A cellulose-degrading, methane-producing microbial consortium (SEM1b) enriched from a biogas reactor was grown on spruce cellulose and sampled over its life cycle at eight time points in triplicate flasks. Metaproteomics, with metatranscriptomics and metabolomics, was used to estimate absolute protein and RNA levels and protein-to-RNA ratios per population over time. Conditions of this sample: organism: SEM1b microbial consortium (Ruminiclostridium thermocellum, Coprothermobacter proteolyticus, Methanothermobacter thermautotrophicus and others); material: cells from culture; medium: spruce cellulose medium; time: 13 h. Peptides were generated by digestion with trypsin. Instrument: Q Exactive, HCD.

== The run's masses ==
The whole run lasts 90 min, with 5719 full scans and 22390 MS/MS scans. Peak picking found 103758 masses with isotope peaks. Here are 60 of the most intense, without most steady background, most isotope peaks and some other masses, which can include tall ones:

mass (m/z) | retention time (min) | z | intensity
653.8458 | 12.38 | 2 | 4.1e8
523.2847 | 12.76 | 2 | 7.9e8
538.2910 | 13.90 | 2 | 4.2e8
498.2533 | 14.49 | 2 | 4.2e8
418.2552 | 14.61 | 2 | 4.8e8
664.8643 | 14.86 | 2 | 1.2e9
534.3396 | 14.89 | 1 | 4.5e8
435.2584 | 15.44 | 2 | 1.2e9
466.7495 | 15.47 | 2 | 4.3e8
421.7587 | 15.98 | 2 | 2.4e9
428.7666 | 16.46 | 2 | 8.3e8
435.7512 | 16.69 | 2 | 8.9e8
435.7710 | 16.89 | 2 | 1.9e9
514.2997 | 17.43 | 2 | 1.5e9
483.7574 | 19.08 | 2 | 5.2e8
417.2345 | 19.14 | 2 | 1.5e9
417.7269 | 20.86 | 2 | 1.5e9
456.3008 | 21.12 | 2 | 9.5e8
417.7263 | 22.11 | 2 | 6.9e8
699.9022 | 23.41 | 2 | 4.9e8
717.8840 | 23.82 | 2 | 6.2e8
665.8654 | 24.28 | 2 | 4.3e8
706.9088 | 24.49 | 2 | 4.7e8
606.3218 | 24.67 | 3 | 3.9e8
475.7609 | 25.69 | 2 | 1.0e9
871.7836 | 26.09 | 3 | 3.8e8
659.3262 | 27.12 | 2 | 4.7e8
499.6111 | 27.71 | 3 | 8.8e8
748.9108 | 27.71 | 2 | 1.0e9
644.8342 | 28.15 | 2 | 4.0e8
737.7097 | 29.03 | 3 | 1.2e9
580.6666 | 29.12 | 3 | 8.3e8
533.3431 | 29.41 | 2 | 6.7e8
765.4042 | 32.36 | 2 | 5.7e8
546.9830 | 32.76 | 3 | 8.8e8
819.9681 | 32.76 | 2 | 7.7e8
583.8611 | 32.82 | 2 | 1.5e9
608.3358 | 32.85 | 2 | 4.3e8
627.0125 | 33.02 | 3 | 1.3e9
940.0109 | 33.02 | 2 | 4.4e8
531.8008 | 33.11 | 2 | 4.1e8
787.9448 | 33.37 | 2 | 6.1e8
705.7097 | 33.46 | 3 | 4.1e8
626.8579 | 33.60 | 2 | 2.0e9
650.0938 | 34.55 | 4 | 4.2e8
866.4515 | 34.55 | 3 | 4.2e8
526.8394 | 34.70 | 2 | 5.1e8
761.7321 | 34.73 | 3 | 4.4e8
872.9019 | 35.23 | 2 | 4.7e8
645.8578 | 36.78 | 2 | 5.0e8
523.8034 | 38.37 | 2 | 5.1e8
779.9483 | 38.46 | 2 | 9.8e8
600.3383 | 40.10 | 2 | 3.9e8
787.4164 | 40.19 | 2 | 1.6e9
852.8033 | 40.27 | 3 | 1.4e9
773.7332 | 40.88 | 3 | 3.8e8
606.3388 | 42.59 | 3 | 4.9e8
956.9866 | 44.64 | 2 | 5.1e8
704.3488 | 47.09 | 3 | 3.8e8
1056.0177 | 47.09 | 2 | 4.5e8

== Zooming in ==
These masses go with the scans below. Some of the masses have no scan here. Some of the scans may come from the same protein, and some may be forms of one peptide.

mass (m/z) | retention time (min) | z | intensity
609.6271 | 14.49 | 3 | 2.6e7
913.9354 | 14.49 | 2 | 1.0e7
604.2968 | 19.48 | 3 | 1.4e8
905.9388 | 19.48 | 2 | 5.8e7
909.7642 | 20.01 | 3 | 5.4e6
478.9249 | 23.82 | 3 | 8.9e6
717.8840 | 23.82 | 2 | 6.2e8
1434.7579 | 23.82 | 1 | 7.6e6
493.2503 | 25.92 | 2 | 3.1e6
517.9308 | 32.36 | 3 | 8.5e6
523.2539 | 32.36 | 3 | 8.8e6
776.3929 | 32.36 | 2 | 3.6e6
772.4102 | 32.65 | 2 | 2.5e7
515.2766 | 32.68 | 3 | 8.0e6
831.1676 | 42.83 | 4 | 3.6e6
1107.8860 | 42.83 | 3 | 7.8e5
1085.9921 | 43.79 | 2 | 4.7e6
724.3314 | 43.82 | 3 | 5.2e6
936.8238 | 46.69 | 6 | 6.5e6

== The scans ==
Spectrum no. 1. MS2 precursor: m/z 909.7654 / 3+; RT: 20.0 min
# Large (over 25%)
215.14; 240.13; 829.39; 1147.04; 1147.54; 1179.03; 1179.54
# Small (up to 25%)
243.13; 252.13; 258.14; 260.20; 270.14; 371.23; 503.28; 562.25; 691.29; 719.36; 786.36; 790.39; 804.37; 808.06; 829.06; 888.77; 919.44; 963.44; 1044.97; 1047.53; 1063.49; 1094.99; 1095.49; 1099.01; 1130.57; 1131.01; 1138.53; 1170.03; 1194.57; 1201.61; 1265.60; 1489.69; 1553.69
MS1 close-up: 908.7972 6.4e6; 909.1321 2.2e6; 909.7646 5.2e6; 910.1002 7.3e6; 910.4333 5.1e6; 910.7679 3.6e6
Peak identities:
- 215.14: a2
- 243.13: b2
- 252.13: int. PAT-H2O
- 260.20: y2
- 270.14: int. PAT
- 371.23: b3
- 503.28: y4
- 562.25: int. PATYE
- 691.29: int. PATYEE
- 719.36: y6
- 786.36: y20+++
- 790.39: y7
- 829.06: y21+++
- 829.39: y21+++ isotope
- 919.44: y8
- 1047.53: y9
- 1094.99: y18++
- 1095.49: y18++ isotope
- 1130.57: y10-CH4SO
- 1147.04: y20-CH4SO++
- 1147.54: y20-CH4SO++ isotope
- 1170.03: b20++
- 1179.03: y20++
- 1179.54: y20++ isotope
- 1194.57: y10
- 1201.61: y11-CH4SO
- 1265.60: y11
- 1489.69: y13-CH4SO
- 1553.69: y13
Candidate: LEKPATYEEIC(cam)QAM(ox)KEASENELK, probability 0.99
Protein: Glyceraldehyde-3-phosphate dehydrogenase (gapA, L7VQV2, Thermoclostridium stercorarium)

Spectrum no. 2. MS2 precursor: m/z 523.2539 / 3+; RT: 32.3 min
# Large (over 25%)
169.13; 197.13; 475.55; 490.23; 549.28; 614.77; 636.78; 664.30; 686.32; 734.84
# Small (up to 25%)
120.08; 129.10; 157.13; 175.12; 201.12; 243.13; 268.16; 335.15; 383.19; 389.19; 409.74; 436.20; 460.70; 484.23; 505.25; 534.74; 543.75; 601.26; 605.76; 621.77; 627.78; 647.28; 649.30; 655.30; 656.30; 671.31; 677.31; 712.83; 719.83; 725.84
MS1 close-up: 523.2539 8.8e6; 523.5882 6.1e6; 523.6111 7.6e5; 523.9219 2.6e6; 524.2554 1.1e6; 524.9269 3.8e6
Peak identities:
- 169.13: a2
- 175.12: y1
- 197.13: b2
- 268.16: int. PVA
- 335.15: y2
- 436.20: y3
- 490.23: y13+++
- 549.28: y4
- 601.26: y10++
- 627.78: y11-H2O++
- 636.78: y11++
- 647.28: y5-NH3
- 664.30: y5
- 677.31: y12-H2O++
- 686.32: y12++
- 725.84: y13-H2O++
- 734.84: y13++
Candidate: VPVADVSVVDLTC(cam)R with a calcium ion in place of two protons (+37.947 Da); the site is not settled, probability 0.90
Protein: Glyceraldehyde-3-phosphate dehydrogenase (gapA, L7VQV2, Thermoclostridium stercorarium)

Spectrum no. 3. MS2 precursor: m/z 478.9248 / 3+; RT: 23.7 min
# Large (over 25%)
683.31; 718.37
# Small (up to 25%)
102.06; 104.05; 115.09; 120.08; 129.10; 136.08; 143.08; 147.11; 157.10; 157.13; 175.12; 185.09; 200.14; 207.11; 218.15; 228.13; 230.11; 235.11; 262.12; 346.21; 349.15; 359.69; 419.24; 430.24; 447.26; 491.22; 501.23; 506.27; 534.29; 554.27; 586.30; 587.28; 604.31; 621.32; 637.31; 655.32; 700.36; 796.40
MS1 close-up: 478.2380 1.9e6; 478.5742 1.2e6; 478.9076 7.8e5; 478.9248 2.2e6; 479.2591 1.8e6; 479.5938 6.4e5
Peak identities:
- 115.09: a2
- 120.08: imm. F
- 129.10: y1-H2O
- 143.08: b2
- 147.11: y1
- 157.10: int. PS-CO
- 185.09: int. PS
- 200.14: y2-H2O
- 207.11: int. SF-CO
- 218.15: y2
- 228.13: int. NI
- 230.11: b3
- 235.11: int. SF
- 262.12: int. FN
- 346.21: y4
- 349.15: int. SFN
- 359.69: y8++
- 447.26: y5
- 491.22: b5
- 501.23: int. PSSTGA
- 534.29: y6
- 586.30: b6-H2O
- 587.28: b6-NH3
- 604.31: b6
- 621.32: y7
- 700.36: b7-NH3
- 718.37: y8
Candidate: AASFNIIPSSTGAAK, probability 0.99
Protein: Glyceraldehyde-3-phosphate dehydrogenase (gapA, L7VQV2, Thermoclostridium stercorarium)
Probably mixed in: RYYAEIMSPFR/3 at m/z 478.24, with y1 175.12, y3 419.24, y4 506.27, b4 554.27, y5 637.31, b5 683.31, b6 796.40

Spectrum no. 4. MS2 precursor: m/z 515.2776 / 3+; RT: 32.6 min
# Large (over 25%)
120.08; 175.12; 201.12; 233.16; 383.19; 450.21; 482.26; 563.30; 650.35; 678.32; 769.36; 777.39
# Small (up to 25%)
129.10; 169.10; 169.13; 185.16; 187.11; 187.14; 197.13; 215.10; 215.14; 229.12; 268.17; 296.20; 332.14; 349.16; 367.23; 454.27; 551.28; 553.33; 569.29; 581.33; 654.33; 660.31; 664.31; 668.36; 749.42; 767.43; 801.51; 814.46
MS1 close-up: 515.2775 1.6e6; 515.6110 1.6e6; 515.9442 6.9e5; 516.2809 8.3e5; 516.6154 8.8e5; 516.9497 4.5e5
Peak identities:
- 169.10: int. VS-H2O
- 169.13: a2
- 175.12: y1
- 187.11: int. VS
- 187.14: int. LT-CO
- 197.13: b2
- 201.12: int. DL-CO
- 215.10: int. DV
- 215.14: int. LT
- 229.12: int. DL
- 268.17: int. PVA
- 296.20: b3
- 332.14: y2-NH3
- 349.16: y2
- 367.23: b4
- 383.19: int. PVAD
- 450.21: y3
- 454.27: a5
- 482.26: b5
- 553.33: a6
- 563.30: y4
- 569.29: int. PVADVS
- 581.33: b6
- 650.35: b7-H2O
- 660.31: y5-H2O
- 668.36: b7
- 678.32: y5
- 749.42: b8-H2O
- 767.43: b8
- 777.39: y6
Candidate: VPVADVSVVDLTC(pam)R, probability 0.90
Protein: Glyceraldehyde-3-phosphate dehydrogenase (gapA, L7VQV2, Thermoclostridium stercorarium)

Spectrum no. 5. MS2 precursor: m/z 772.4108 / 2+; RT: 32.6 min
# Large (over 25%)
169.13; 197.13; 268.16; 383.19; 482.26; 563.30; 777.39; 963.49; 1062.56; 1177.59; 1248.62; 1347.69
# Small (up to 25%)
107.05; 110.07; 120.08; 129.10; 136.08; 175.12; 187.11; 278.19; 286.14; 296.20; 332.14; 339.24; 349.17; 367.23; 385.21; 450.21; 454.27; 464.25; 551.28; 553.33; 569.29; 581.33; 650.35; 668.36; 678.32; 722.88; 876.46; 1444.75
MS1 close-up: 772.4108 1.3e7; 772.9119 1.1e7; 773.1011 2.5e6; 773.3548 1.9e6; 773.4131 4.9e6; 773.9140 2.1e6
The same neutral mass as scan 4, at another charge and at about the same time. The peaks in common include scan 4's b6, b7, y1, y2, y3, y4, y5 and y6.
Peak identities:
- 169.13: a2
- 175.12: y1
- 187.11: int. VS
- 197.13: b2
- 268.16: int. PVA
- 278.19: b3-H2O
- 286.14: int. VAD
- 296.20: b3
- 332.14: y2-NH3
- 339.24: a4
- 349.17: y2
- 367.23: b4
- 383.19: int. PVAD
- 385.21: int. VADV
- 450.21: y3
- 454.27: a5
- 464.25: b5-H2O
- 482.26: b5
- 553.33: a6
- 563.30: y4
- 569.29: int. PVADVS
- 581.33: b6
- 650.35: b7-H2O
- 668.36: b7
- 678.32: y5
- 722.88: y13++
- 777.39: y6
- 876.46: y7
- 963.49: y8
- 1062.56: y9
- 1177.59: y10
- 1248.62: y11
- 1347.69: y12
- 1444.75: y13
Candidate: VPVADVSVVDLTC(pam)R, probability 0.90
Protein: Glyceraldehyde-3-phosphate dehydrogenase (gapA, L7VQV2, Thermoclostridium stercorarium)

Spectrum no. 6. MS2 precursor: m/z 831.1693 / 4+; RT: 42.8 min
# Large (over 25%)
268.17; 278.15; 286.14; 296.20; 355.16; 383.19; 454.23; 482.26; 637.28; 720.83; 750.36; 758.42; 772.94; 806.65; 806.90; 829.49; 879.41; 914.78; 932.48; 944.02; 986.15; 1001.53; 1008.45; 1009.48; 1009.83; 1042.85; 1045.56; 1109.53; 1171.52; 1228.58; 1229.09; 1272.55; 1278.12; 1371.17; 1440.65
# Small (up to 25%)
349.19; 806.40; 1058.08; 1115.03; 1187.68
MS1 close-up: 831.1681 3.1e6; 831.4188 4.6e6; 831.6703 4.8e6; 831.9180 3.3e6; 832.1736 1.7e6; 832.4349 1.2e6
Peak identities:
- 268.17: int. PVA
- 278.15: y2
- 286.14: int. VAD
- 296.20: b3
- 349.19: y3
- 383.19: int. PVAD
- 482.26: b5
- 637.28: y5
- 720.83: y12++
- 750.36: y6
- 806.40: y28++++
- 806.65: y28++++ isotope
- 806.90: y28++++ 2nd isotope
- 879.41: y7
- 1008.45: y8
- 1009.48: y26+++
- 1009.83: y26+++ isotope
- 1171.52: y9
- 1228.58: y20++
- 1229.09: y20++ isotope
- 1272.55: y10
- 1278.12: y21++
- 1371.17: y23++
- 1440.65: y12
Candidate: VPVADVSVVDLTC(cam)RLEKPATYEEIC(cam)QAMK, probability 0.99
Protein: Glyceraldehyde-3-phosphate dehydrogenase (gapA, L7VQV2, Thermoclostridium stercorarium)

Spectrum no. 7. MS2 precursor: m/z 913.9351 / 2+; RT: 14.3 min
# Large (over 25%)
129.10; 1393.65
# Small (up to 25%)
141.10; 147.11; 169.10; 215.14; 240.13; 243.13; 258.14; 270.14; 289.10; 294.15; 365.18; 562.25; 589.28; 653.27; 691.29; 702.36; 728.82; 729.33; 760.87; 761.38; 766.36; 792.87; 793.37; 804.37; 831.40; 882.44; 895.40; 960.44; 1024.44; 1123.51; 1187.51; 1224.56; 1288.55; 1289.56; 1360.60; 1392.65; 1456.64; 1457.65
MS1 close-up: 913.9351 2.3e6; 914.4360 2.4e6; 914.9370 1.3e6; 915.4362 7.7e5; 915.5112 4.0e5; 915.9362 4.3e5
Against scan 1, this peptide measures about 900.42 Da lighter. The peaks in common include scan 1's b2. Moved by the same mass, divided by the ion's charge: scan 1's y9 to 147.11 (y1 here), y10 to 294.15 (y2 here), y11 to 365.18 (y3 here), y13 to 653.27 (y5 here), y20++ to 728.82 (y12++ here).
Peak identities:
- 129.10: y1-H2O
- 147.11: y1
- 215.14: a2
- 243.13: b2
- 270.14: int. PAT
- 294.15: y2
- 365.18: y3
- 562.25: int. PATYE
- 589.28: y5-CH4SO
- 653.27: y5
- 691.29: int. PATYEE
- 702.36: y6-CH4SO
- 728.82: y12++
- 729.33: y12++ isotope
- 760.87: y13-CH4SO++
- 761.38: y13-CH4SO++ isotope
- 766.36: y6
- 792.87: y13++
- 793.37: y13++ isotope
- 831.40: y7-CH4SO
- 895.40: y7
- 960.44: y8-CH4SO
- 1024.44: y8
- 1123.51: y9-CH4SO
- 1187.51: y9
- 1224.56: y10-CH4SO
- 1288.55: y10
- 1289.56: y10 isotope
- 1392.65: y12-CH4SO
- 1393.65: y12-CH4SO isotope
- 1456.64: y12
- 1457.65: y12 isotope
Candidate: LEKPATYEEIC(cam)QAM(ox)K, probability 0.99
Protein: Glyceraldehyde-3-phosphate dehydrogenase (gapA, L7VQV2, Thermoclostridium stercorarium)

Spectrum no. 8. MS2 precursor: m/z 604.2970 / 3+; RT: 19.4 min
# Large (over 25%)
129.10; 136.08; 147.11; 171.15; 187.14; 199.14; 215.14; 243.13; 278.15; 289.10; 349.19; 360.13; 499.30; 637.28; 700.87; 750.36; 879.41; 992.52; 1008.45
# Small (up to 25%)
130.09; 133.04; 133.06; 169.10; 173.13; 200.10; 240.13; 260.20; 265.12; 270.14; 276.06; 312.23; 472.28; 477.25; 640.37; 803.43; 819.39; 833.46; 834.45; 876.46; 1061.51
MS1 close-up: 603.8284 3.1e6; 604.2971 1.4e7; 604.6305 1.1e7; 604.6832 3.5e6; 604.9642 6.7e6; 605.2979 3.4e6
Against scan 7, the neutral mass is about 15.99 Da lighter. The peaks in common include that scan's b2 and y1. Moved by the same mass: scan 7's y2 to 278.15, y3 to 349.19, y5 to 637.28, y6 to 750.36, y7 to 879.41.
Peak identities:
- 129.10: y1-H2O
- 130.09: y1-NH3
- 133.04: imm. C(cam)
- 136.08: imm. Y
- 147.11: y1
- 169.10: int. PA
- 200.10: int. QA
- 215.14: a2
- 243.13: b2
- 265.12: int. TY
- 270.14: int. PAT
- 278.15: y2
- 289.10: int. C(cam)Q
- 349.19: y3
- 360.13: int. C(cam)QA
- 477.25: y4
- 637.28: y5
- 640.37: b6
- 750.36: y6
- 803.43: b7
- 879.41: y7
- 1008.45: y8
- 1061.51: b9
Candidate: LEKPATYEEIC(cam)QAMK, probability 0.99
Protein: Glyceraldehyde-3-phosphate dehydrogenase (gapA, L7VQV2, Thermoclostridium stercorarium)

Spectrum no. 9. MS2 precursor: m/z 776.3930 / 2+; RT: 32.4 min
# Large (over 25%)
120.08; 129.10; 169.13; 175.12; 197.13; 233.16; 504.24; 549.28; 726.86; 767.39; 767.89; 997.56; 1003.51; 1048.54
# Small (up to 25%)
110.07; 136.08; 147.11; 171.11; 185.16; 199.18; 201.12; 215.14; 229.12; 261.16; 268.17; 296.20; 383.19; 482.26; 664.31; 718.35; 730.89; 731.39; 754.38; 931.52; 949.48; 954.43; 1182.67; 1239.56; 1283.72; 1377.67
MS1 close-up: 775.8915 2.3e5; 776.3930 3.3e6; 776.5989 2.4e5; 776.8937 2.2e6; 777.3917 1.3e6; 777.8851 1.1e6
Against scan 4, the neutral mass is about 7.96 Da heavier. Shared peaks include scan 4's b2, b3 and y1.
Peak identities:
- 169.13: a2
- 171.11: int. VA
- 175.12: y1
- 197.13: b2
- 201.12: int. DL-CO
- 215.14: int. LT
- 229.12: int. DL
- 268.17: int. PVA
- 296.20: b3
- 504.24: b5
- 549.28: y4
- 664.31: y5
- 718.35: y13-NH3++
- 726.86: y13++
- 767.39: precursor-H2O++
- 767.89: precursor-NH3++
- 949.48: y8
- 1003.51: b10
- 1048.54: y9
- 1239.56: y11-NH3
- 1377.67: b13
Candidate: VPVADVSVVDLTC(cam)R plus a sodium ion in place of a proton (+21.982 Da), site not determined, probability 0.90
Protein: Glyceraldehyde-3-phosphate dehydrogenase (gapA, L7VQV2, Thermoclostridium stercorarium)

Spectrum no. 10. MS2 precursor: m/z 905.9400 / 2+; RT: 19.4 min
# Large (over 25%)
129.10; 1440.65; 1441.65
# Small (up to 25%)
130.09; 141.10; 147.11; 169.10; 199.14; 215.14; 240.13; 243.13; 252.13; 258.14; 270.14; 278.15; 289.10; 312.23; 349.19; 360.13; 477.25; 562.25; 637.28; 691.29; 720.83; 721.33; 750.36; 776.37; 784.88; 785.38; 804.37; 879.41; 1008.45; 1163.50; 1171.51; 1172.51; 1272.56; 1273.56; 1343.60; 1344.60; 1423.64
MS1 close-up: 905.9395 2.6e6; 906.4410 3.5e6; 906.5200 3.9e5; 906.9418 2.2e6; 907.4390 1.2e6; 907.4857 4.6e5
The same neutral mass as scan 8, in a different charge state and at about the same time. Shared peaks include scan 8's y1, y2, y3, y4, y5, y6, y7 and y8.
Peak identities:
- 129.10: y1-H2O
- 130.09: y1-NH3
- 147.11: y1
- 215.14: a2
- 243.13: b2
- 252.13: int. PAT-H2O
- 270.14: int. PAT
- 278.15: y2
- 349.19: y3
- 360.13: int. C(cam)QA
- 477.25: y4
- 562.25: int. PATYE
- 637.28: y5
- 691.29: int. PATYEE
- 720.83: y12++
- 721.33: y12++ isotope
- 750.36: y6
- 784.88: y13++
- 785.38: y13++ isotope
- 879.41: y7
- 1008.45: y8
- 1171.51: y9
- 1172.51: y9 isotope
- 1272.56: y10
- 1273.56: y10 isotope
- 1343.60: y11
- 1344.60: y11 isotope
- 1440.65: y12
- 1441.65: y12 isotope
Candidate: LEKPATYEEIC(cam)QAMK, probability 0.99
Protein: Glyceraldehyde-3-phosphate dehydrogenase (gapA, L7VQV2, Thermoclostridium stercorarium)

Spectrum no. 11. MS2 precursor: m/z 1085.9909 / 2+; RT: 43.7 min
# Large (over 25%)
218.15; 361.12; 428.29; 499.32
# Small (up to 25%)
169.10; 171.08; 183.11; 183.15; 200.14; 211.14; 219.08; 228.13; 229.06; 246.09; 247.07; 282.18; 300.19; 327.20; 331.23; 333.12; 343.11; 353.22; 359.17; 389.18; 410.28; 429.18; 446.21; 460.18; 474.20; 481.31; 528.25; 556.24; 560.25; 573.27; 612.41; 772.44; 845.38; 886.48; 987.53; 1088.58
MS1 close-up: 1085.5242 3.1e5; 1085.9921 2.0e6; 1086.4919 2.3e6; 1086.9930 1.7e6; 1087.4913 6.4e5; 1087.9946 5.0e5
Peak identities:
- 169.10: int. AP
- 183.15: int. PI-CO
- 200.14: y2-H2O
- 211.14: int. PI
- 218.15: y2
- 219.08: a2
- 228.13: int. NI
- 229.06: b2-H2O
- 246.09: int. MN
- 247.07: b2
- 282.18: int. LAP
- 300.19: int. IVS
- 327.20: int. NIV
- 331.23: y3
- 333.12: a3
- 343.11: b3-H2O
- 353.22: int. APIA
- 359.17: int. MNI
- 361.12: b3
- 410.28: y4-H2O
- 428.29: y4
- 446.21: a4
- 474.20: b4
- 499.32: y5
- 556.24: b5-NH3
- 573.27: b5
- 612.41: y6
- 772.44: y7
- 845.38: b8
- 886.48: y8
- 987.53: y9
- 1088.58: y10
Candidate: DMNIVSNASC(triox)TTNC(cam)LAPIAK, probability 0.85
Protein: Glyceraldehyde-3-phosphate dehydrogenase (gapA, L7VQV2, Thermoclostridium stercorarium)

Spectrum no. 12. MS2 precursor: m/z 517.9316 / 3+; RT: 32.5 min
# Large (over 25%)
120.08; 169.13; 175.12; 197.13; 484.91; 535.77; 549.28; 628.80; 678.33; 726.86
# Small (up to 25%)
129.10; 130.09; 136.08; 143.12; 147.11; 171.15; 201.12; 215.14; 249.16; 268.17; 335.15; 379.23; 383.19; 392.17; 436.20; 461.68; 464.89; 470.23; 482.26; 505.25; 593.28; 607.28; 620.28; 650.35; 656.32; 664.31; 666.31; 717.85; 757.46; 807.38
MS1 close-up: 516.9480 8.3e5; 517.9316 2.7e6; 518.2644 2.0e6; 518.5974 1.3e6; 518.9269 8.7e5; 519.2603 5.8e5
The same neutral mass and time as scan 9, whose b2, y4, y5 and y13++ recur. So this is probably the same peptide, though this scan can't settle it alone.
Peak identities: no ion series assigned
Candidate: unidentified

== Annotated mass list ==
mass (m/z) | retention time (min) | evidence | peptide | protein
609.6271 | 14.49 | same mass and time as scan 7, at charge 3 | LEKPATYEEIC(cam)QAM(ox)K | gapA
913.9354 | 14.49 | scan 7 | LEKPATYEEIC(cam)QAM(ox)K | gapA
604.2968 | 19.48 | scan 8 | LEKPATYEEIC(cam)QAMK | gapA
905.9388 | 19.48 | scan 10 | LEKPATYEEIC(cam)QAMK | gapA
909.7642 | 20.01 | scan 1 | LEKPATYEEIC(cam)QAM(ox)KEASENELK | gapA
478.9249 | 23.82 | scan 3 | AASFNIIPSSTGAAK | gapA
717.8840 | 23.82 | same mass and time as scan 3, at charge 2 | AASFNIIPSSTGAAK | gapA
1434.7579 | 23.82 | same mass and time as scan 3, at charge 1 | AASFNIIPSSTGAAK | gapA
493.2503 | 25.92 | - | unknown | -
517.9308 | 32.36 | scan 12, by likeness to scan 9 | VPVADVSVVDLTC(cam)R plus a sodium ion in place of a proton (+21.982 Da), site not determined | gapA
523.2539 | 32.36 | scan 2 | VPVADVSVVDLTC(cam)R with a calcium ion in place of two protons (+37.947 Da) (unlocalised) | gapA
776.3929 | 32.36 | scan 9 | VPVADVSVVDLTC(cam)R and a sodium ion in place of a proton (+21.982 Da), position not fixed by the fragments | gapA
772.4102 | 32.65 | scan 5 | VPVADVSVVDLTC(pam)R | gapA
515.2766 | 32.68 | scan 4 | VPVADVSVVDLTC(pam)R | gapA
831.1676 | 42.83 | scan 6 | VPVADVSVVDLTC(cam)RLEKPATYEEIC(cam)QAMK | gapA
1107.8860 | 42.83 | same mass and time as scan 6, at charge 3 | VPVADVSVVDLTC(cam)RLEKPATYEEIC(cam)QAMK | gapA
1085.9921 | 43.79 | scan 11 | DMNIVSNASC(triox)TTNC(cam)LAPIAK | gapA
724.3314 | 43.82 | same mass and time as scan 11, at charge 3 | DMNIVSNASC(triox)TTNC(cam)LAPIAK | gapA
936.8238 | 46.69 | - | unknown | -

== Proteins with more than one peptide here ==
- Scans 1, 2, 3, 4, 5, 6, 7, 8, 9, 10 and 11: 6 peptides of Glyceraldehyde-3-phosphate dehydrogenase (gapA, L7VQV2, Thermoclostridium stercorarium). These scans cover residues 142-161, 200-214 and 234-270 of its 336 residues.